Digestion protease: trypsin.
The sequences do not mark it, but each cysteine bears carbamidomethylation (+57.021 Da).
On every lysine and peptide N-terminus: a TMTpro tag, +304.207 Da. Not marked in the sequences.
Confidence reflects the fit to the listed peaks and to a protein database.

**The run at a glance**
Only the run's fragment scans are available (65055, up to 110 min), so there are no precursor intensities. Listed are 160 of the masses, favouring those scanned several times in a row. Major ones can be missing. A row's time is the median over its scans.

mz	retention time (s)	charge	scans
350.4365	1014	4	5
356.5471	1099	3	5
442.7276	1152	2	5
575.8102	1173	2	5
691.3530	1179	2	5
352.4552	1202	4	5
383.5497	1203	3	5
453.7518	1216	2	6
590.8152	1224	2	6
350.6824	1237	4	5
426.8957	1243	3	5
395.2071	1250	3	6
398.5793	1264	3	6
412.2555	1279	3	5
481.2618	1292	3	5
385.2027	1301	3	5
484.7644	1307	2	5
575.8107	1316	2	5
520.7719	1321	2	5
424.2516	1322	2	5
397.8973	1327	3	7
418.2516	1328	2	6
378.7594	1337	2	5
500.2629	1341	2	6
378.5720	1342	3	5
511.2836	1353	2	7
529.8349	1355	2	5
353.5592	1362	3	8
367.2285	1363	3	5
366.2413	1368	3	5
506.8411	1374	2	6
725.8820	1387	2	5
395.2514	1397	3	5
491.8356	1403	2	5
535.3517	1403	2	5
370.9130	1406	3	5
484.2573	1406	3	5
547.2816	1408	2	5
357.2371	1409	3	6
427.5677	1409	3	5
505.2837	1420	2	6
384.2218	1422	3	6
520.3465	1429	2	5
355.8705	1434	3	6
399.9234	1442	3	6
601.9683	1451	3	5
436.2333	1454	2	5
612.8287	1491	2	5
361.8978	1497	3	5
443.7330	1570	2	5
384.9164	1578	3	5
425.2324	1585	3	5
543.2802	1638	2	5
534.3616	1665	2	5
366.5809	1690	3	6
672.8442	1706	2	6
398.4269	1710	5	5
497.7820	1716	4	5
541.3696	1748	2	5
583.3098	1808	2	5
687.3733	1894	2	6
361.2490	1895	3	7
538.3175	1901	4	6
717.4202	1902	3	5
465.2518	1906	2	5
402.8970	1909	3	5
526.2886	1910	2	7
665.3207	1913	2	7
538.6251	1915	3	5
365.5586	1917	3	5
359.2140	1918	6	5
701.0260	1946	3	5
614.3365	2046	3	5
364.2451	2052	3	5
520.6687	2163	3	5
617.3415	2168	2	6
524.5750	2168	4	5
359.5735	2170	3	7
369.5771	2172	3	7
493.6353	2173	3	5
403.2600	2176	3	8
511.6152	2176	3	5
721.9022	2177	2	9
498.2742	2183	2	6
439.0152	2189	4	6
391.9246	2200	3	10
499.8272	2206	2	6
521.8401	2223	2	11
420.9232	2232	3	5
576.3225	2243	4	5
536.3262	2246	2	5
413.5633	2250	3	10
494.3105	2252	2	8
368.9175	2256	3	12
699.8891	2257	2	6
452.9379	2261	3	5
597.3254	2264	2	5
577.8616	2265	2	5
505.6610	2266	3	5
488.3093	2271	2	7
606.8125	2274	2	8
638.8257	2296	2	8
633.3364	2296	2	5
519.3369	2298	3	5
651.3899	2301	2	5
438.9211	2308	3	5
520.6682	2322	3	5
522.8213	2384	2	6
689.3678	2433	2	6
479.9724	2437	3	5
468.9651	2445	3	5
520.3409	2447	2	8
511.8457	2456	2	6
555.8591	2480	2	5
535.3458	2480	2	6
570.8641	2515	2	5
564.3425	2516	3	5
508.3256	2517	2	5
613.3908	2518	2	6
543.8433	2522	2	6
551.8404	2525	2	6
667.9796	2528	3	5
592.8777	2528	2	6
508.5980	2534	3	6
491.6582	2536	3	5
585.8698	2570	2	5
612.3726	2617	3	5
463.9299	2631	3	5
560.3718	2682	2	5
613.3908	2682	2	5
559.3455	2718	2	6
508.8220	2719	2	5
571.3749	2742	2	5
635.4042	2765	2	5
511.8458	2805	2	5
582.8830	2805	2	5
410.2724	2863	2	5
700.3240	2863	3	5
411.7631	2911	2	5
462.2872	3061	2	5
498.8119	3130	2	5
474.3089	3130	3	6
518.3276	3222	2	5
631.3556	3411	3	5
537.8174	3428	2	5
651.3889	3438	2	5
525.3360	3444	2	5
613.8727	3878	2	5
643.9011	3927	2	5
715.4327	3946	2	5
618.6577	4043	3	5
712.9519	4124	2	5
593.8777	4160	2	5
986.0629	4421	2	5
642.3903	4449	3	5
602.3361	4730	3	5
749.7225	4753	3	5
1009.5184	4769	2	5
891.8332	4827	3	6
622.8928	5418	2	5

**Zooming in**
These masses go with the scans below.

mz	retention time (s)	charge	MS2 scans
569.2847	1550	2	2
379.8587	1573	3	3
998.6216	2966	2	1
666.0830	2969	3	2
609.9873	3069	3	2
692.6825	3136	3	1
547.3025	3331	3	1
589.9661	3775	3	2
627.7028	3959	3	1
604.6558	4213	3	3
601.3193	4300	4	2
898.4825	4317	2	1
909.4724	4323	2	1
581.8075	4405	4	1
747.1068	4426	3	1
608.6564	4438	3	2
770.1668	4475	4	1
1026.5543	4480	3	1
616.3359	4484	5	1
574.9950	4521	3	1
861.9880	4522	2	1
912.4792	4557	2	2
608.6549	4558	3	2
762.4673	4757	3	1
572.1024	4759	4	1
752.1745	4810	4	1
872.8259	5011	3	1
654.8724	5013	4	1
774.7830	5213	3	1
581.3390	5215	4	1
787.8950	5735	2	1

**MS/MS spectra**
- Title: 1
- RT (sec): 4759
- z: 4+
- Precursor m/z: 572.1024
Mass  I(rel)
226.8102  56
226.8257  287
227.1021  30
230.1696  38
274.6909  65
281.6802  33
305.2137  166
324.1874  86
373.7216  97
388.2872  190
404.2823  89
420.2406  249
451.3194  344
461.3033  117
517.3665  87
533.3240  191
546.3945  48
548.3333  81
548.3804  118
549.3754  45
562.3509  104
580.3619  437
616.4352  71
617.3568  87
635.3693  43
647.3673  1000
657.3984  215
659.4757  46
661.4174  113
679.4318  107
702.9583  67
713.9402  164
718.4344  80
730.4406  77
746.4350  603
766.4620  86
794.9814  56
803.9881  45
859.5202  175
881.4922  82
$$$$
Ions assigned:
  451.3194 y1
  580.3619 y2
  679.4318 y3
  766.4620 y4
  881.4922 y5
  657.3984 y6++
  713.9402 y7++
  420.2406 b1
  533.3240 b2
  647.3673 b3
  746.4350 b4
  859.5202 b5
  702.9583 b7++
  803.9881 b9++
  562.3509 y2-H2O
  281.6802 y2-H2O++
  661.4174 y3-H2O
  794.9814 b9-H2O++
  546.3945 IK internal
  548.3333 KD internal
  617.3568 KDS-H2O internal
  635.3693 KDS internal
  659.4757 LIK internal
  305.2137 whole tag
Sequences that fit:
* DINVLIKDSVEK (99%)

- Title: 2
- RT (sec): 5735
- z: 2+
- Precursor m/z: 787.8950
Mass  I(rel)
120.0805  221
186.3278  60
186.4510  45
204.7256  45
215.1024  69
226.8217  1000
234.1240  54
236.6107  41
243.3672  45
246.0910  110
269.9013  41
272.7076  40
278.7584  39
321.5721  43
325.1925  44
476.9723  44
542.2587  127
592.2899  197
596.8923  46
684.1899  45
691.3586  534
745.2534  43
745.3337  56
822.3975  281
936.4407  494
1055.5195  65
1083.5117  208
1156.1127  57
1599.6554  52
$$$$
Ions assigned:
  592.2899 b3
  691.3586 b4
  822.3975 b5
  936.4407 b6
  1083.5117 b7
  215.1024 y2-NH3
  1055.5195 a7
  246.0910 MN internal
  120.0805 F immonium
Sequences that fit:
* DGDVMNFLFNV (99%)

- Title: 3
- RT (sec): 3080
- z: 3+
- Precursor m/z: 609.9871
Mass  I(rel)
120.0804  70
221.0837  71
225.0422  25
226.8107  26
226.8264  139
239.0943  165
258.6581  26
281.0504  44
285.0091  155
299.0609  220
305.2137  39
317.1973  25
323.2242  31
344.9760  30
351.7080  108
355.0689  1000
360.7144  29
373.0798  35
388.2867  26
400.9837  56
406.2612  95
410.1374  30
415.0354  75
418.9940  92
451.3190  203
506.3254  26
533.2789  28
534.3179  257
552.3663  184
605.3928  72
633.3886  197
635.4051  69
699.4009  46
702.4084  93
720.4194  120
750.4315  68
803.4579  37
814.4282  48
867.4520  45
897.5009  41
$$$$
Ions assigned:
  451.3190 y1
  552.3663 y2
  699.4009 y3
  814.4282 y4
  406.2612 b1
  534.3179 b2
  633.3886 b3
  720.4194 b4
  867.4520 b5
  635.4051 y3-CH4SO
  750.4315 y4-CH4SO
  897.5009 y5-CH4SO
  702.4084 b4-H2O
  803.4579 b5-CH4SO
  506.3254 a2
  605.3928 a3
  410.1374 M(+15.99)FD internal
  120.0804 F immonium
  305.2137 whole tag
Sequences that fit:
* TQVSM(+15.99)FDM(+15.99)TK (99%)

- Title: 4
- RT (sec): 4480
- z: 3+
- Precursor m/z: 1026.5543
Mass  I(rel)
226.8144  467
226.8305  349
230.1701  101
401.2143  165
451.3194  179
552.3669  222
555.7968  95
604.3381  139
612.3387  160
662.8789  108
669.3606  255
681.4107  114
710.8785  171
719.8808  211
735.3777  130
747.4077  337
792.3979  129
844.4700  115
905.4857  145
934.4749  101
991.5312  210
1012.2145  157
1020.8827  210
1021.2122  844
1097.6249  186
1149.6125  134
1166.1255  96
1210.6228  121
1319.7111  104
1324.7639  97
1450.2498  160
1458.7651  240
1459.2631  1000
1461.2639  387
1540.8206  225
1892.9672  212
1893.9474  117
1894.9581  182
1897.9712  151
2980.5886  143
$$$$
Ions assigned:
  401.2143 y3
  1097.6249 y6
  1324.7639 y8
  662.8789 y8++
  1540.8206 y10
  1166.1255 y17++
  747.4077 b4
  555.7968 b7++
  612.3387 b8++
  669.3606 b9++
  719.8808 b10++
  934.4749 b14++
  1319.7111 b9-H2O
  710.8785 b10-H2O++
  1020.8827 p-NH3+++
Sequences that fit:
* RGNDYSILNTVSENLTYKPER (99%)
Further peaks fit a co-eluting peptide: GGNAMGLSAFYETK (2+), giving y1 451.3194, y2 552.3669, b4 604.3381, y3 681.4107, b5 735.3777, b6 792.3979, y4 844.4700, b7 905.4857, y7 1149.6125, b10 1210.6228

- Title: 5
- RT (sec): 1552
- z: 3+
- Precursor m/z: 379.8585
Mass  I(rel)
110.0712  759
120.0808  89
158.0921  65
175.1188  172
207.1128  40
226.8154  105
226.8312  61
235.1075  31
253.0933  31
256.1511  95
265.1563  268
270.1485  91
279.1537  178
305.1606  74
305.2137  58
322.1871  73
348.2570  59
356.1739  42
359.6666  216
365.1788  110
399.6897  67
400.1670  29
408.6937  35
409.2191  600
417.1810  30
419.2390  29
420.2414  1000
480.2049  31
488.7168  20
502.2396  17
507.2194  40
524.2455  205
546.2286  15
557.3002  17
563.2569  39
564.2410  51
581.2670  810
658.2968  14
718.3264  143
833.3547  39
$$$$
Ions assigned:
  175.1188 y1
  322.1871 y2
  409.2191 y3
  524.2455 y4
  581.2670 y5
  718.3264 y6
  359.6666 y6++
  420.2414 b1
  557.3002 b2
  279.1537 b2++
  365.1788 b4++
  408.6937 b5++
  158.0921 y1-NH3
  305.1606 y2-NH3
  507.2194 y4-NH3
  563.2569 y5-H2O
  564.2410 y5-NH3
  270.1485 b2-H2O++
  356.1739 b4-H2O++
  399.6897 b5-H2O++
  207.1128 SF-CO internal
  235.1075 SF internal
  110.0712 H immonium
  120.0808 F immonium
  305.2137 whole tag
Sequences that fit:
* DHGDSFR (99%)

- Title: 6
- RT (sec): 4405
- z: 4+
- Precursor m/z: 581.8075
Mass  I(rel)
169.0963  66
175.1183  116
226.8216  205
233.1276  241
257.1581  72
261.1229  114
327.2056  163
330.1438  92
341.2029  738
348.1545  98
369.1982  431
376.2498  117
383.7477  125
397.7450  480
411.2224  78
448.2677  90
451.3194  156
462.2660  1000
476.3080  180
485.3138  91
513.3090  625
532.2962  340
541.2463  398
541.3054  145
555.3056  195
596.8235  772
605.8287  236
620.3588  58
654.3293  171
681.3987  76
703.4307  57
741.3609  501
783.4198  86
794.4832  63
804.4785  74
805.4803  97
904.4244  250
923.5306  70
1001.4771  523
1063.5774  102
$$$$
Ions assigned:
  175.1183 y1
  369.1982 y3
  541.2463 y5
  654.3293 y6
  741.3609 y7
  904.4244 y8
  1001.4771 y9
  376.2498 b1
  513.3090 b2
  257.1581 b2++
  681.3987 b4
  341.2029 b4++
  794.4832 b5
  397.7450 b5++
  923.5306 b6
  462.2660 b6++
  555.3056 b7++
  605.8287 b8++
  596.8235 b8-H2O++
  783.4198 b11-H2O++
  485.3138 a2
  169.0963 PA internal
  233.1276 PY-CO internal
  261.1229 PY internal
  330.1438 PYS-H2O internal
  348.1545 PYS internal
  411.2224 PAIE internal
Sequences that fit:
* AHPAIEWTIPYSLGDGHR (99%)

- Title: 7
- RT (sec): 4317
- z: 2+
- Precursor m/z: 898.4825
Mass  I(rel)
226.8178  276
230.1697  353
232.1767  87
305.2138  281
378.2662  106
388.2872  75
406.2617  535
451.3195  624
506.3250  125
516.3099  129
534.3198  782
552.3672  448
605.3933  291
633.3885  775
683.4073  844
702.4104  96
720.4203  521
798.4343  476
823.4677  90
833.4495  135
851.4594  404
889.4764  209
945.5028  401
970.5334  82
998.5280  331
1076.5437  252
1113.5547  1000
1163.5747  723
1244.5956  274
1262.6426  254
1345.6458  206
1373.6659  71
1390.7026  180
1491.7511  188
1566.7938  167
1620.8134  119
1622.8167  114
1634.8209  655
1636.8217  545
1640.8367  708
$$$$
Against scan 3, this peptide measures about 31.99 Da lighter. The peaks in common include scan 3's b1, b2, b3, b4, y1 and y2.
Ions assigned:
  451.3195 y1
  552.3672 y2
  683.4073 y3
  798.4343 y4
  945.5028 y5
  1076.5437 y6
  1163.5747 y7
  1262.6426 y8
  1390.7026 y9
  406.2617 b1
  534.3198 b2
  633.3885 b3
  720.4203 b4
  851.4594 b5
  998.5280 b6
  1113.5547 b7
  1244.5956 b8
  1345.6458 b9
  1373.6659 y9-NH3
  516.3099 b2-H2O
  702.4104 b4-H2O
  833.4495 b5-H2O
  378.2662 a1
  506.3250 a2
  605.3933 a3
  823.4677 a5
  970.5334 a6
  889.4764 p-H2O++
  305.2138 whole tag
Sequences that fit:
* TQVSMFDMTK (99%)

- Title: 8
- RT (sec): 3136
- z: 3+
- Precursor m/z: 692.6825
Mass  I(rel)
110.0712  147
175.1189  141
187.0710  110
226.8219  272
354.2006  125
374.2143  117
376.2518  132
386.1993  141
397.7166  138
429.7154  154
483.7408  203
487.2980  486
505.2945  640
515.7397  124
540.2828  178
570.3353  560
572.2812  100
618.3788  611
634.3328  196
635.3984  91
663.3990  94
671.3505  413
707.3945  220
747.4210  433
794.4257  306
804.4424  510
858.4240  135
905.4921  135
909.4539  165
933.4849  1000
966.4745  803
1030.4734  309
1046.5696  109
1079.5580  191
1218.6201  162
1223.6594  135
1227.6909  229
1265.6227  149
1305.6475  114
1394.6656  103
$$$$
Ions assigned:
  175.1189 y1
  487.2980 y5
  634.3328 y6
  386.1993 y7++
  858.4240 y8
  429.7154 y8++
  1030.4734 y10
  515.7397 y10++
  572.2812 y11++
  376.2518 b1
  505.2945 b2
  618.3788 b3
  747.4210 b4
  804.4424 b5
  933.4849 b6
  1046.5696 b7
  1218.6201 b9
  1305.6475 b10
  570.3353 y6-CH4SO
  707.3945 y7-CH4SO
  354.2006 y7-CH4SO++
  794.4257 y8-CH4SO
  397.7166 y8-CH4SO++
  909.4539 y9-CH4SO
  966.4745 y10-CH4SO
  483.7408 y10-CH4SO++
  1079.5580 y11-CH4SO
  540.2828 y11-CH4SO++
  1265.6227 y13-CH4SO
  1394.6656 y14-CH4SO
  905.4921 a6
  671.3505 p-CH4SO+++
  187.0710 EG internal
  110.0712 H immonium
Sequences that fit:
* AEIEGEIGDSHM(+15.99)GLAAR (99%)

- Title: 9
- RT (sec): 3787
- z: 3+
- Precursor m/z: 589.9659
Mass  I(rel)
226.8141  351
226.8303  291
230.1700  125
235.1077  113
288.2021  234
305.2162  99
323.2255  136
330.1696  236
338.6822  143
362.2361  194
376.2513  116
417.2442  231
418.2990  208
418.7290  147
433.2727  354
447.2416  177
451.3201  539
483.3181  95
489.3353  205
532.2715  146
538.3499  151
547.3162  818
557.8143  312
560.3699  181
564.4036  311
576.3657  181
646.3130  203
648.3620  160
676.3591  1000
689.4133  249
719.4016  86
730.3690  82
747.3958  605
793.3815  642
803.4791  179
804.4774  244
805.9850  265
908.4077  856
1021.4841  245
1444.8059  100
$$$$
Ions assigned:
  288.2021 y2
  417.2442 y3
  532.2715 y4
  646.3130 y5
  793.3815 y6
  908.4077 y7
  1021.4841 y8
  362.2361 b1
  433.2727 b2
  547.3162 b3
  676.3591 b4
  747.3958 b5
  730.3690 b5-NH3
  648.3620 a4
  719.4016 a5
  305.2162 whole tag
Sequences that fit:
* GANEAIDFNDELR (99%)

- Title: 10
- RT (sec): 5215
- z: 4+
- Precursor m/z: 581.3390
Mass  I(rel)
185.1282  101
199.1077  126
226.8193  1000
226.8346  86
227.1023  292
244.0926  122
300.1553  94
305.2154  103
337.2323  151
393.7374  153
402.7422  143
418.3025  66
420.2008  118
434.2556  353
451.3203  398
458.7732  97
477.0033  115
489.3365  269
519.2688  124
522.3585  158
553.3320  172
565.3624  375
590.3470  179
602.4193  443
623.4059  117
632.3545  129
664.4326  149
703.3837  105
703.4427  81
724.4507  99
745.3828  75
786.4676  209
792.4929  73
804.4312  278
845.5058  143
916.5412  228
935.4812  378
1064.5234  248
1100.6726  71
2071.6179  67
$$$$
Ions assigned:
  451.3203 y1
  565.3624 y2
  664.4326 y3
  792.4929 y4
  418.3025 b1
  489.3365 b2
  602.4193 b3
  845.5058 b6
  916.5412 b7
  1100.6726 b9
  244.0926 AGD internal
  300.1553 DAI internal
  305.2154 whole tag
Sequences that fit:
* LAIAGDAIAIDMAQVNK (99%)

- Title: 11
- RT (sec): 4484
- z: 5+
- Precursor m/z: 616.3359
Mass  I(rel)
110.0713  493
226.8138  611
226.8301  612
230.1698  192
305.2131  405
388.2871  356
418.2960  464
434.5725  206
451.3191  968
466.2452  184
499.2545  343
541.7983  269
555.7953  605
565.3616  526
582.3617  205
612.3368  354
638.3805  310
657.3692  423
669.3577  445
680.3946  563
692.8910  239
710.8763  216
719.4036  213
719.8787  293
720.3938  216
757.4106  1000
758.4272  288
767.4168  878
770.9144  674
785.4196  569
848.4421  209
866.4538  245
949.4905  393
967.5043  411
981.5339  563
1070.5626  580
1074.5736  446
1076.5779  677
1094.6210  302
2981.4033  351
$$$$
The same neutral mass as scan 4, in a different charge state and at about the same time. The peaks in common include scan 4's b7++, b8++, b9++ and b10++.
Ions assigned:
  770.9144 y10++
  499.2545 b6++
  555.7953 b7++
  612.3368 b8++
  669.3577 b9++
  719.8787 b10++
  710.8763 b10-H2O++
  305.2131 whole tag
Sequences that fit:
* RGNDYSILNTVSENLTYKPER (90%)

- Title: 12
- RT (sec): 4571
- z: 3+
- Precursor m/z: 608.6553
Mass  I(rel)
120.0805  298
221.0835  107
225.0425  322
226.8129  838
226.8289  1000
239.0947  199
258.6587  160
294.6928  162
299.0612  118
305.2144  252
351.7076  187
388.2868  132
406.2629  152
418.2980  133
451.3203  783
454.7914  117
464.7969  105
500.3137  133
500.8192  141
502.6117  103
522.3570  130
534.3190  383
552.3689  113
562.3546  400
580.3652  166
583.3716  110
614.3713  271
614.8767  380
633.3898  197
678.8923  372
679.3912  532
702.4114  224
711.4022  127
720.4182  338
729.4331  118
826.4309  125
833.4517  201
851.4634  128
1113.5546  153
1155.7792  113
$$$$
Relative to scan 7, this peptide measures about 27.99 Da heavier. Shared peaks include scan 7's b1, b2, b3, b4, b5, b7 and y1. Moved by the same mass: that scan's y2 to 580.3652, y3 to 711.4022, y4 to 826.4309.
Ions assigned:
  451.3203 y1
  580.3652 y2
  711.4022 y3
  826.4309 y4
  406.2629 b1
  534.3190 b2
  633.3898 b3
  720.4182 b4
  851.4634 b5
  1113.5546 b7
  562.3546 y2-H2O
  702.4114 b4-H2O
  833.4517 b5-H2O
  120.0805 F immonium
  305.2144 whole tag
Sequences that fit:
* TQVSMFDMT(+27.99)K (90%)

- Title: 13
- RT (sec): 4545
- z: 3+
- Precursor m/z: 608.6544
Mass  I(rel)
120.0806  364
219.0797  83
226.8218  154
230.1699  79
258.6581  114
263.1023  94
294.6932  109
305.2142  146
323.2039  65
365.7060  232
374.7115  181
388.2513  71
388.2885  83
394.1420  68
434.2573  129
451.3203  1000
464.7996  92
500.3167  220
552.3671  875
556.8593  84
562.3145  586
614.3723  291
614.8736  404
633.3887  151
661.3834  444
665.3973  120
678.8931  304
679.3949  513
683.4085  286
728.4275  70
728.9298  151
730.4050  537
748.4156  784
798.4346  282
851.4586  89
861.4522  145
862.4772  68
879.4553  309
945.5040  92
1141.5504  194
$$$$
Compared with scan 7, this peptide measures about 27.99 Da heavier. Recurring here: that scan's y1, y2, y3, y4 and y5. Moved by the same mass: that scan's b1 to 434.2573, b2 to 562.3145, b3 to 661.3834, b4 to 748.4156, b5 to 879.4553.
Ions assigned:
  451.3203 y1
  552.3671 y2
  683.4085 y3
  798.4346 y4
  945.5040 y5
  434.2573 b1
  562.3145 b2
  661.3834 b3
  748.4156 b4
  879.4553 b5
  1141.5504 b7
  665.3973 y3-H2O
  730.4050 b4-H2O
  861.4522 b5-H2O
  633.3887 a3
  851.4586 a5
  219.0797 SM internal
  263.1023 FD internal
  394.1420 MFD internal
  120.0806 F immonium
  305.2142 whole tag
Sequences that fit:
* T(+27.99)QVSMFDMTK (90%)

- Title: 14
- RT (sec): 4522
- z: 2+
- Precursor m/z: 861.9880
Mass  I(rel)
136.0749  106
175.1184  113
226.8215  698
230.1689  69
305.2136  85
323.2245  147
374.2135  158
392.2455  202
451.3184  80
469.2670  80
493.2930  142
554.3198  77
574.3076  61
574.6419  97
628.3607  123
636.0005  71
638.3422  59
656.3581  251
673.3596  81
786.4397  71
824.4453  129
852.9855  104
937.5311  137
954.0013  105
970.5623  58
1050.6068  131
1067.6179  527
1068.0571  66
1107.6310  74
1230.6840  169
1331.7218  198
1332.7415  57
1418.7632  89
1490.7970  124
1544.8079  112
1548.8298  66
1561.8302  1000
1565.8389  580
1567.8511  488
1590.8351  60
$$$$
Ions assigned:
  175.1184 y1
  374.2135 y3
  673.3596 y6
  786.4397 y7
  970.5623 y9
  1067.6179 y10
  1230.6840 y11
  1331.7218 y12
  392.2455 b1
  493.2930 b2
  656.3581 b3
  824.4453 b5
  937.5311 b6
  1050.6068 b7
  1107.6310 b8
  638.3422 b3-H2O
  628.3607 a3
  852.9855 p-H2O++
  136.0749 Y immonium
  305.2136 whole tag
Sequences that fit:
* STYPALLGLEQAR (99%)

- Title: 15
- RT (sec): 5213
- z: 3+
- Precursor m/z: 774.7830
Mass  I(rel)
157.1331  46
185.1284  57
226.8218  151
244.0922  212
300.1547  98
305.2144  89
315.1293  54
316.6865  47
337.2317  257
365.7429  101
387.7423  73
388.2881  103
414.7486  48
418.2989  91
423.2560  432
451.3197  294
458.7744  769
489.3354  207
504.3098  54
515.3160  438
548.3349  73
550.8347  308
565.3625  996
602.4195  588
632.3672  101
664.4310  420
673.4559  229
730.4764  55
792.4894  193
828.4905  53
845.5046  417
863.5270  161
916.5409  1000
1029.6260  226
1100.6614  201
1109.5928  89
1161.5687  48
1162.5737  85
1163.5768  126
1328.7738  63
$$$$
The same neutral mass as scan 10, in a different charge state and at about the same time. Recurring here: that scan's b3, b6, b7, b9, y1, y2, y3 and y4.
Ions assigned:
  451.3197 y1
  565.3625 y2
  664.4310 y3
  792.4894 y4
  863.5270 y5
  1109.5928 y7
  418.2989 b1
  489.3354 b2
  602.4195 b3
  673.4559 b4
  730.4764 b5
  845.5046 b6
  916.5409 b7
  1029.6260 b8
  1100.6614 b9
  1328.7738 b11
  548.3349 y2-NH3
  157.1331 AI-CO internal
  185.1284 AI internal
  244.0922 AGD internal
  300.1547 DAI internal
  315.1293 AGDA internal
  305.2144 whole tag
Sequences that fit:
* LAIAGDAIAIDMAQVNK (99%)

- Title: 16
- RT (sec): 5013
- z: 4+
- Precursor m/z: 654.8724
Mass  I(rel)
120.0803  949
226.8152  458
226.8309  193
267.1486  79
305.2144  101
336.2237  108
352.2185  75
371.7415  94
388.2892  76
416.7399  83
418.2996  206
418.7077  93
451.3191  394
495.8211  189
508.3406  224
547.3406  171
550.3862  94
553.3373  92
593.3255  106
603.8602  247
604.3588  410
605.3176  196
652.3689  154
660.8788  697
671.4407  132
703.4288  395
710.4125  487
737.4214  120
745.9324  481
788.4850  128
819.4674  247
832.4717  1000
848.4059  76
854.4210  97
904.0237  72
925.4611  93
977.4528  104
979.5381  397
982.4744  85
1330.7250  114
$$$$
Ions assigned:
  451.3191 y1
  495.8211 y6++
  553.3373 y7++
  603.8602 y8++
  660.8788 y9++
  710.4125 y10++
  745.9324 y11++
  819.4674 y12++
  418.2996 b1
  547.3406 b2
  604.3588 b3
  703.4288 b4
  832.4717 b5
  979.5381 b6
  652.3689 y9-NH3++
  737.4214 y11-NH3++
  120.0803 F immonium
  305.2144 whole tag
Sequences that fit:
* IEGVEFFAVNTDAQALRK (99%)

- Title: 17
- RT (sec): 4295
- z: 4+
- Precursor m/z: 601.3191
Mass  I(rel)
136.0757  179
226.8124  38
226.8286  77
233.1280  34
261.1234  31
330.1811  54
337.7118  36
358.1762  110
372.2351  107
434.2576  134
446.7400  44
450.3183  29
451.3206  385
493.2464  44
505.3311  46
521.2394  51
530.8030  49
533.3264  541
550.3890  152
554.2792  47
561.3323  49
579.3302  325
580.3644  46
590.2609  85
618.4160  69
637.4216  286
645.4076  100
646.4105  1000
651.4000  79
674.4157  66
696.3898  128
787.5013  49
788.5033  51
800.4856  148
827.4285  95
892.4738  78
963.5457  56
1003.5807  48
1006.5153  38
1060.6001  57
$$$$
Ions assigned:
  554.2792 y6
  892.4738 y9
  446.7400 y9++
  1006.5153 y10
  533.3264 b2
  696.3898 b3
  827.4285 b4
  505.3311 a2
  136.0757 Y immonium
Sequences that fit:
* VEYMLQSQINPQLAGHGGR (90%)
Further peaks fit a co-eluting peptide: EVIPPYYSVK (3+), giving y1 451.3206, y2 550.3890, y3 637.4216, b3 646.4105, y4 800.4856, y5 963.5457, b6 1003.5807, y6 1060.6001

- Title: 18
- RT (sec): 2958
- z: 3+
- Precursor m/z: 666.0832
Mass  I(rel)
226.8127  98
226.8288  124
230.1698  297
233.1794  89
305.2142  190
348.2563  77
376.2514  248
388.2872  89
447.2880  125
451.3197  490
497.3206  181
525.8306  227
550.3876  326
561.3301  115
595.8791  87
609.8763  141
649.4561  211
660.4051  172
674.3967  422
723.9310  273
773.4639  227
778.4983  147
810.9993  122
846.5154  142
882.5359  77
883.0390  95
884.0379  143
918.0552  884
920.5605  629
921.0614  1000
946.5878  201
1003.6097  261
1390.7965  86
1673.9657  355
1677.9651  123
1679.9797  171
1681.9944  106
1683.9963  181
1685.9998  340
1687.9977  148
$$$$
Ions assigned:
  451.3197 y1
  550.3876 y2
  649.4561 y3
  778.4983 y4
  946.5878 y6
  1003.6097 y7
  810.9993 y10++
  376.2514 b1
  447.2880 b2
  561.3301 b3
  497.3206 b4++
  525.8306 b5++
  609.8763 b7++
  674.3967 b8++
  723.9310 b9++
  773.4639 b10++
  348.2563 a1
  660.4051 p-NH3+++
  305.2142 whole tag
Sequences that fit:
* AANKGPAEVVK (99%)

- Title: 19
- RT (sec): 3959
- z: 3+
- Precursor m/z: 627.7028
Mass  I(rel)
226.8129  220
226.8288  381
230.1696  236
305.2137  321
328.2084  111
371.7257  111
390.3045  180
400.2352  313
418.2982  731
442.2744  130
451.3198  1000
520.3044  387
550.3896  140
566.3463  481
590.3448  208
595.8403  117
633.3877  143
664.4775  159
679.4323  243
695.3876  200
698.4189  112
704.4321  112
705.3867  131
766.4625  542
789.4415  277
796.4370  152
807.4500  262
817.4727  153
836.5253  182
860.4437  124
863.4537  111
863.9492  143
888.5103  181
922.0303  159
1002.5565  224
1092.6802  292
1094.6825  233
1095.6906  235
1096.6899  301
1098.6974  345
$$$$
Ions assigned:
  451.3198 y1
  566.3463 y2
  679.4323 y3
  766.4625 y4
  418.2982 b1
  817.4727 b6
  888.5103 b7
  1002.5565 b8
  595.8403 y9-H2O++
  390.3045 a1
  305.2137 whole tag
Sequences that fit:
* LPTGSGANISIDK (99%)

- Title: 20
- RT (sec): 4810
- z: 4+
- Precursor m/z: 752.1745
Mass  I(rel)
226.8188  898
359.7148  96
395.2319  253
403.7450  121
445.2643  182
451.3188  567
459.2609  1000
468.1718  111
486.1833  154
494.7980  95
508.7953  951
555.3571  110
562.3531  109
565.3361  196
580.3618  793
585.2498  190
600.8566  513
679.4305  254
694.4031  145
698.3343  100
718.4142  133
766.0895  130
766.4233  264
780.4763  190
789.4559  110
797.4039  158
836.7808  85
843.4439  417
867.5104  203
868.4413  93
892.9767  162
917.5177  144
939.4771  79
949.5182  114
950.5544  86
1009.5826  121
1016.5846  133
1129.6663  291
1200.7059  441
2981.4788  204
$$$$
Ions assigned:
  451.3188 y1
  580.3618 y2
  679.4305 y3
  780.4763 y4
  867.5104 y5
  1009.5826 y7
  555.3571 b2
  718.4142 b3
  359.7148 b3++
  789.4559 b4
  395.2319 b4++
  917.5177 b5
  459.2609 b5++
  1016.5846 b6
  508.7953 b6++
  1129.6663 b7
  565.3361 b7++
  1200.7059 b8
  600.8566 b8++
  843.4439 b13++
  892.9767 b14++
  949.5182 b15++
  562.3531 y2-H2O
  486.1833 PN(+0.98)GSE internal
  585.2498 PN(+0.98)GSEV internal
Sequences that fit:
* HIYAQVIAPN(+0.98)GSEVLVAASTVEK (90%)

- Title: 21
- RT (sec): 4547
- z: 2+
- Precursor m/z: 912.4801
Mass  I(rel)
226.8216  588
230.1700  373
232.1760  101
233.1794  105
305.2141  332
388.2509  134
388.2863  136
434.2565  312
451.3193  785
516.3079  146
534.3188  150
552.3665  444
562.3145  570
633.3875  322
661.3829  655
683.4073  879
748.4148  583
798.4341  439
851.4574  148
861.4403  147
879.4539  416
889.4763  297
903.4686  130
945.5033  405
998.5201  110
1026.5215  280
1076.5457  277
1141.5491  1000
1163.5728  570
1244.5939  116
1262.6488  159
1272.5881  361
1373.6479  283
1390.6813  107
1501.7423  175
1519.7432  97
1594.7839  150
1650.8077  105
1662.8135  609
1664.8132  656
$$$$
The same neutral mass as scan 13, at another charge and at about the same time. The peaks in common include that scan's b4, b5, b7, y1, y2, y3, y4 and y5.
Ions assigned:
  451.3193 y1
  552.3665 y2
  683.4073 y3
  798.4341 y4
  945.5033 y5
  1076.5457 y6
  1163.5728 y7
  1262.6488 y8
  434.2565 b1
  562.3145 b2
  661.3829 b3
  748.4148 b4
  879.4539 b5
  1026.5215 b6
  1141.5491 b7
  1272.5881 b8
  1373.6479 b9
  861.4403 b5-H2O
  534.3188 a2
  633.3875 a3
  851.4574 a5
  1244.5939 a8
  903.4686 p-H2O++
  305.2141 whole tag
Sequences that fit:
* T(+27.99)QVSMFDMTK (90%)

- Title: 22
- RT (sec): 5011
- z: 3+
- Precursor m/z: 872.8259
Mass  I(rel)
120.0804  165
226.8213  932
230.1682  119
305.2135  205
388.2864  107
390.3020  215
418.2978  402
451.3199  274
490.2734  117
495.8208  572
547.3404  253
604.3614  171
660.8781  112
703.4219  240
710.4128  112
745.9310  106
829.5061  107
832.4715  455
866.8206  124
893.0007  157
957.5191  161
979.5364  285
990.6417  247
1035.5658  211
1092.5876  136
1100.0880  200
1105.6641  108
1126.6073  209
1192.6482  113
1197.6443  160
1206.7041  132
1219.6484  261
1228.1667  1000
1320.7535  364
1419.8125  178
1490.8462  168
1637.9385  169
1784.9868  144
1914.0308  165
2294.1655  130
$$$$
The same neutral mass as scan 16, in a different charge state and at about the same time. Shared peaks include scan 16's b4, b5, b6, y1, y6++, y9++, y10++ and y11++.
Ions assigned:
  451.3199 y1
  990.6417 y6
  495.8208 y6++
  1105.6641 y7
  1206.7041 y8
  1320.7535 y9
  660.8781 y9++
  1419.8125 y10
  710.4128 y10++
  1490.8462 y11
  745.9310 y11++
  1637.9385 y12
  1784.9868 y13
  893.0007 y13++
  1914.0308 y14
  957.5191 y14++
  1035.5658 y16++
  1100.0880 y17++
  418.2978 b1
  547.3404 b2
  604.3614 b3
  703.4219 b4
  832.4715 b5
  979.5364 b6
  1126.6073 b7
  1197.6443 b8
  390.3020 a1
  866.8206 p-H2O+++
  120.0804 F immonium
  305.2135 whole tag
Sequences that fit:
* IEGVEFFAVNTDAQALRK (99%)

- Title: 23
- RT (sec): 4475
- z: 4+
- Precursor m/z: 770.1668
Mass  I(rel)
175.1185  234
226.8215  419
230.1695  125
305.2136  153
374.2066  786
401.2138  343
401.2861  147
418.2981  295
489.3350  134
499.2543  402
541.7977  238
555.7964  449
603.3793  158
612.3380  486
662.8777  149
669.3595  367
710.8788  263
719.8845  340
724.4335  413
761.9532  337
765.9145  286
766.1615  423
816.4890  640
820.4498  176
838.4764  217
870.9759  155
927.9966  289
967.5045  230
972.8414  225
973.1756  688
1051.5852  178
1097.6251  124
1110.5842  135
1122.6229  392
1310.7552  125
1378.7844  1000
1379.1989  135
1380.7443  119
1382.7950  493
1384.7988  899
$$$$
The same neutral mass as scan 4, in a different charge state and at about the same time. Recurring here: scan 4's b7++, b8++, b9++, b10++, y3, y6 and y8++.
Ions assigned:
  175.1185 y1
  401.2138 y3
  1097.6251 y6
  662.8777 y8++
  820.4498 y11++
  870.9759 y12++
  927.9966 y13++
  374.2066 b4++
  499.2543 b6++
  1110.5842 b7
  555.7964 b7++
  612.3380 b8++
  669.3595 b9++
  719.8845 b10++
  816.4890 y4-NH3
  710.8788 b10-H2O++
  765.9145 p-NH3++++
  305.2136 whole tag
  766.1615 p-NH3++++ iso1
Sequences that fit:
* RGNDYSILNTVSENLTYKPER (99%)
Further peaks fit a co-eluting peptide: LANVNPPELLR (2+), giving y3 401.2861, b2 489.3350, b3 603.3793, y6 724.4335, y7 838.4764, y9 1051.5852, y10 1122.6229

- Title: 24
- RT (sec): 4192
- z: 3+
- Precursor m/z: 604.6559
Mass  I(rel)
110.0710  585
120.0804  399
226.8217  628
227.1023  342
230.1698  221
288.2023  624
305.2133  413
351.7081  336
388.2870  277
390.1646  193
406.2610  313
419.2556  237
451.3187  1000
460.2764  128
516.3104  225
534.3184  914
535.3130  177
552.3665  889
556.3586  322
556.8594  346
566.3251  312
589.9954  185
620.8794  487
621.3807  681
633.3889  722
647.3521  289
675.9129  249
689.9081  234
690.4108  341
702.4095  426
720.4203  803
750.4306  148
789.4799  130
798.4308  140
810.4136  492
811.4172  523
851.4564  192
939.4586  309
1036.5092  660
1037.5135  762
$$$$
Relative to scan 3, this peptide measures about 15.99 Da lighter. Recurring here: that scan's b1, b2, b3, b4, y1 and y2. Shifted by that mass: that scan's b5 to 851.4564.
Ions assigned:
  451.3187 y1
  552.3665 y2
  406.2610 b1
  534.3184 b2
  633.3889 b3
  720.4203 b4
  851.4564 b5
  750.4306 y4-CH4SO
  516.3104 b2-H2O
  702.4095 b4-H2O
  120.0804 F immonium
  305.2133 whole tag
Sequences that fit:
* TQVSMFDM(+15.99)TK (65%)
* TQVSM(+15.99)FDMTK (35%)
Further peaks fit a co-eluting peptide: NFLKEHPEYMVELR (4+), giving y2 288.2023, b2 566.3251, y5 647.3521, y6 810.4136, y7 939.4586, y8 1036.5092

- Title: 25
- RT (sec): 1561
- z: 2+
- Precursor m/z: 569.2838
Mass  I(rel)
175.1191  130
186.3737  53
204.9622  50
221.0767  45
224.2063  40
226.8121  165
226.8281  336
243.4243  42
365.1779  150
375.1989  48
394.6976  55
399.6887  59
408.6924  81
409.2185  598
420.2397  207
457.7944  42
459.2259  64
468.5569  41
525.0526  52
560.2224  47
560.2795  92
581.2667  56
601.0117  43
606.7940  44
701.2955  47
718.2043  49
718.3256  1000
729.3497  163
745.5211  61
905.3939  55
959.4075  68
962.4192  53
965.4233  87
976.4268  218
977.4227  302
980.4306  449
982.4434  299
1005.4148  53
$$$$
Same neutral mass as scan 5, in a different charge state and at about the same time. Shared peaks include scan 5's b1, b4++, b5++, y1, y3, y5 and y6.
Ions assigned:
  175.1191 y1
  409.2185 y3
  581.2667 y5
  718.3256 y6
  420.2397 b1
  729.3497 b4
  365.1779 b4++
  408.6924 b5++
  701.2955 y6-NH3
  399.6887 b5-H2O++
  560.2795 p-H2O++
Sequences that fit:
* DHGDSFR (95%)

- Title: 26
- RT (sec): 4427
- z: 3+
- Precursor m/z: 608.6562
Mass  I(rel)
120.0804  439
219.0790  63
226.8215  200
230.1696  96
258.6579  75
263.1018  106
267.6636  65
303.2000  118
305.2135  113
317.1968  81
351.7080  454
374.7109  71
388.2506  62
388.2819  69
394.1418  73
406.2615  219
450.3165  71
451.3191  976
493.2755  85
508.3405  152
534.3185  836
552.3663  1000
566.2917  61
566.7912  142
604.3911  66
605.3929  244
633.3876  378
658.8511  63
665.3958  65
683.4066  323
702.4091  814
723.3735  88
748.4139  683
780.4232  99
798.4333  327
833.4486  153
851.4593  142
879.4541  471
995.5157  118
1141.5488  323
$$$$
The same neutral mass as scan 21, at another charge, but 2 min earlier. A modification may sit on another residue here, which would move the fragments between the two sites. The peaks in common include scan 21's b4, b5, b7, y1, y2, y3 and y4.
Ions assigned:
  451.3191 y1
  552.3663 y2
  683.4066 y3
  798.4333 y4
  406.2615 b1
  534.3185 b2
  633.3876 b3
  748.4139 b4
  879.4541 b5
  1141.5488 b7
  665.3958 y3-H2O
  780.4232 y4-H2O
  605.3929 a3
  851.4593 a5
  263.1018 FD internal
  394.1418 S(+27.99)MF internal
  120.0804 F immonium
  305.2135 whole tag
Sequences that fit:
* TQVS(+27.99)MFDMTK (90%)

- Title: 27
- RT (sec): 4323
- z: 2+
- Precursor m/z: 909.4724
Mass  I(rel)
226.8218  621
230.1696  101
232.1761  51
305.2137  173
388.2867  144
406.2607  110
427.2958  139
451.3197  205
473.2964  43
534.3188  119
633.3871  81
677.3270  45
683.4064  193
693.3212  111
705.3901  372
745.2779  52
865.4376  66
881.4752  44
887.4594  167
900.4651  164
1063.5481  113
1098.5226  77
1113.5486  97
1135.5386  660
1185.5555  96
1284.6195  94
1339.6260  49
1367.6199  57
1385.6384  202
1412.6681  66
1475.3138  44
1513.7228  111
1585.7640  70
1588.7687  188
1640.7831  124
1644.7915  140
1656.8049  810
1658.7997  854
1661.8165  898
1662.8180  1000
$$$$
Relative to scan 7, the neutral mass is about 21.98 Da heavier. Recurring here: that scan's b1, b2, b3, y1 and y3. Shifted by that mass: that scan's b7 to 1135.5386, b9 to 1367.6199, y6 to 1098.5226, y7 to 1185.5555, y8 to 1284.6195.
Ions assigned:
  451.3197 y1
  683.4064 y3
  1098.5226 y6
  1185.5555 y7
  1284.6195 y8
  1412.6681 y9
  406.2607 b1
  534.3188 b2
  633.3871 b3
  1135.5386 b7
  1367.6199 b9
  1339.6260 a9
  900.4651 p-H2O++
  305.2137 whole tag
Sequences that fit:
* TQVSMFDMTK and a sodium ion in place of a proton (+21.982 Da), position not fixed by the fragments (90%)

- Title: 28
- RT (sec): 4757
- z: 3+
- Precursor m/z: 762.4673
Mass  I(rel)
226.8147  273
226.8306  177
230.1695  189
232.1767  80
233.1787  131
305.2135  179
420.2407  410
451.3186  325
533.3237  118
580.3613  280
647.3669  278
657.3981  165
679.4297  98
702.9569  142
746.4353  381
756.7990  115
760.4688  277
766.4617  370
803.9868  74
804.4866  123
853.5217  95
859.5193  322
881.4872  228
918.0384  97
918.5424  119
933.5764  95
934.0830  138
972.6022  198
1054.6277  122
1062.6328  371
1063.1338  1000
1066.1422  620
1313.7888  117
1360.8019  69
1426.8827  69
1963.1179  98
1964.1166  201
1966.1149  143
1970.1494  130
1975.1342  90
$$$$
Same neutral mass as scan 1, in a different charge state and at about the same time. Recurring here: that scan's b7++, b9++, y1, y2, y3, y4, y5 and y6++.
Ions assigned:
  451.3186 y1
  580.3613 y2
  679.4297 y3
  766.4617 y4
  881.4872 y5
  1313.7888 y6
  657.3981 y6++
  1426.8827 y7
  933.5764 y11++
  420.2407 b1
  533.3237 b2
  647.3669 b3
  746.4353 b4
  859.5193 b5
  972.6022 b6
  702.9569 b7++
  760.4688 b8++
  803.9868 b9++
  853.5217 b10++
  918.0384 b11++
  305.2135 whole tag
  804.4866 b9++ iso1
  918.5424 b11++ iso1
  934.0830 y11++ iso1
Sequences that fit:
* DINVLIKDSVEK (99%)

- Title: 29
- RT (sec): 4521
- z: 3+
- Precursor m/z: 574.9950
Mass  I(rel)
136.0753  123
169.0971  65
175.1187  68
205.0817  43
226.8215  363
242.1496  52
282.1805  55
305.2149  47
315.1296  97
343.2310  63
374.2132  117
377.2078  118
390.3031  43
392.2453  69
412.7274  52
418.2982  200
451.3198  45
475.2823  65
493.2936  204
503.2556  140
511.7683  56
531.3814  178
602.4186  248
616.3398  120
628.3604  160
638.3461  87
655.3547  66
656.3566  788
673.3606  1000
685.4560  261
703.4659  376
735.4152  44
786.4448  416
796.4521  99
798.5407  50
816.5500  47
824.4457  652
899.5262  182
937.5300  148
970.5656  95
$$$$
The same neutral mass as scan 14, in a different charge state and at about the same time. Recurring here: scan 14's b3, b5, b6, y1, y3, y6, y7 and y9.
Ions assigned:
  175.1187 y1
  374.2132 y3
  503.2556 y4
  616.3398 y5
  673.3606 y6
  786.4448 y7
  899.5262 y8
  970.5656 y9
  392.2453 b1
  493.2936 b2
  656.3566 b3
  824.4457 b5
  937.5300 b6
  655.3547 y6-H2O
  475.2823 b2-H2O
  638.3461 b3-H2O
  628.3604 a3
  796.4521 a5
  169.0971 PA internal
  282.1805 PAL internal
  136.0753 Y immonium
  305.2149 whole tag
Sequences that fit:
* STYPALLGLEQAR (99%)

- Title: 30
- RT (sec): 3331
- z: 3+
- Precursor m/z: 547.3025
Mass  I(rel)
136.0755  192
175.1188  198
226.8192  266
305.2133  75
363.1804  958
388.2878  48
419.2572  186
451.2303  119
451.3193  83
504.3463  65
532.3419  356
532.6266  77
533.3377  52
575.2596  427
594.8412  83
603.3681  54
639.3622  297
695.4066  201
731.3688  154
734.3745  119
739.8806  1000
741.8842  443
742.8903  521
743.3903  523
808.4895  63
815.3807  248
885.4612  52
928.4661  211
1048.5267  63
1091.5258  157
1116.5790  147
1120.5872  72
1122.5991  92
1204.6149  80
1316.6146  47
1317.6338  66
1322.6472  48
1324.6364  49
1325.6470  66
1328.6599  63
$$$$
Ions assigned:
  175.1188 y1
  363.1804 y3
  575.2596 y5
  731.3688 y6
  419.2572 b1
  532.3419 b2
  695.4066 b3
  808.4895 b4
  639.3622 b8++
  815.3807 y7-NH3
  928.4661 y8-NH3
  1091.5258 y9-NH3
  1204.6149 y10-NH3
  504.3463 a2
  136.0755 Y immonium
  305.2133 whole tag
Sequences that fit:
* NLYLTRPDMGR (99%)

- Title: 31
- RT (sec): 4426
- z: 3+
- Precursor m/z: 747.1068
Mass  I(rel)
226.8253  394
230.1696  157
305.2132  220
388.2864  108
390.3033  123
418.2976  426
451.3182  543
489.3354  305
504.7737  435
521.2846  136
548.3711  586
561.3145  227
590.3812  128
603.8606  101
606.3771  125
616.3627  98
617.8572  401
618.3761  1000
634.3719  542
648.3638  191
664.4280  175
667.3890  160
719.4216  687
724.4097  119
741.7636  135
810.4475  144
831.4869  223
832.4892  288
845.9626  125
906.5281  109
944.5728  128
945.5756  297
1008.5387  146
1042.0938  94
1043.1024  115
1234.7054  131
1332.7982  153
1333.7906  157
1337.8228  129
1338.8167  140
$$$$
Ions assigned:
  451.3182 y1
  664.4280 y3
  906.5281 y5
  1008.5387 b6
  504.7737 b6++
  561.3145 b7++
  1234.7054 b8
  617.8572 b8++
  667.3890 b9++
  724.4097 b10++
  305.2132 whole tag
Sequences that fit:
* VREGFDLLVNQNVK (99%)

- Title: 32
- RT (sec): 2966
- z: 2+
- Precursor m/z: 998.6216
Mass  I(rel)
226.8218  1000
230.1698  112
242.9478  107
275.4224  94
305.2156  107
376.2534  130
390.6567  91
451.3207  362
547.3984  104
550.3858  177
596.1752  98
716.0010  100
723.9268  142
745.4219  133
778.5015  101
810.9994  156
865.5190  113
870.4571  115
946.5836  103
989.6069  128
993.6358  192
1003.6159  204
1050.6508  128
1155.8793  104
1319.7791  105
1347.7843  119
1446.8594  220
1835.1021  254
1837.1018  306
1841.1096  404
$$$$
The same neutral mass as scan 18, in a different charge state and at about the same time. Shared peaks include that scan's b1, b9++, y1, y2, y4, y6, y7 and y10++.
Ions assigned:
  451.3207 y1
  550.3858 y2
  778.5015 y4
  946.5836 y6
  1003.6159 y7
  810.9994 y10++
  376.2534 b1
  993.6358 b4
  1050.6508 b5
  1347.7843 b8
  1446.8594 b9
  723.9268 b9++
  989.6069 p-H2O++
  305.2156 whole tag
Sequences that fit:
* AANKGPAEVVK (99%)

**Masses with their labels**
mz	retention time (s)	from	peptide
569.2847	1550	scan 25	DHGDSFR
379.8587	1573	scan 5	DHGDSFR
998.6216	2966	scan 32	AANKGPAEVVK
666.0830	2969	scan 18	AANKGPAEVVK
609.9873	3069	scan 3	TQVSM(+15.99)FDM(+15.99)TK
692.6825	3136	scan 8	AEIEGEIGDSHM(+15.99)GLAAR
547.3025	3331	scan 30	NLYLTRPDMGR
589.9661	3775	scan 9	GANEAIDFNDELR
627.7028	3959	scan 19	LPTGSGANISIDK
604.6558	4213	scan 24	TQVSMFDM(+15.99)TK (site uncertain)
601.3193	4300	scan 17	VEYMLQSQINPQLAGHGGR
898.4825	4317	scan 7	TQVSMFDMTK
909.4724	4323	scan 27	TQVSMFDMTK and a sodium ion in place of a proton (+21.982 Da), position not fixed by the fragments
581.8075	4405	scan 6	AHPAIEWTIPYSLGDGHR
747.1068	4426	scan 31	VREGFDLLVNQNVK
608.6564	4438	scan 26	TQVS(+27.99)MFDMTK
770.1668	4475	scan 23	RGNDYSILNTVSENLTYKPER
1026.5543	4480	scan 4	RGNDYSILNTVSENLTYKPER
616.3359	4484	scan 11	RGNDYSILNTVSENLTYKPER
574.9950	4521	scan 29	STYPALLGLEQAR
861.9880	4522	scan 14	STYPALLGLEQAR
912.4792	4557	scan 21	T(+27.99)QVSMFDMTK
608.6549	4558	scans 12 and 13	T(+27.99)QVSMFDMTK
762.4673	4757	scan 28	DINVLIKDSVEK
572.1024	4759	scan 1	DINVLIKDSVEK
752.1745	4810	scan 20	HIYAQVIAPN(+0.98)GSEVLVAASTVEK
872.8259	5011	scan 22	IEGVEFFAVNTDAQALRK
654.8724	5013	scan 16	IEGVEFFAVNTDAQALRK
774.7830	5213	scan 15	LAIAGDAIAIDMAQVNK
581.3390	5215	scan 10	LAIAGDAIAIDMAQVNK
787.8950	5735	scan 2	DGDVMNFLFNV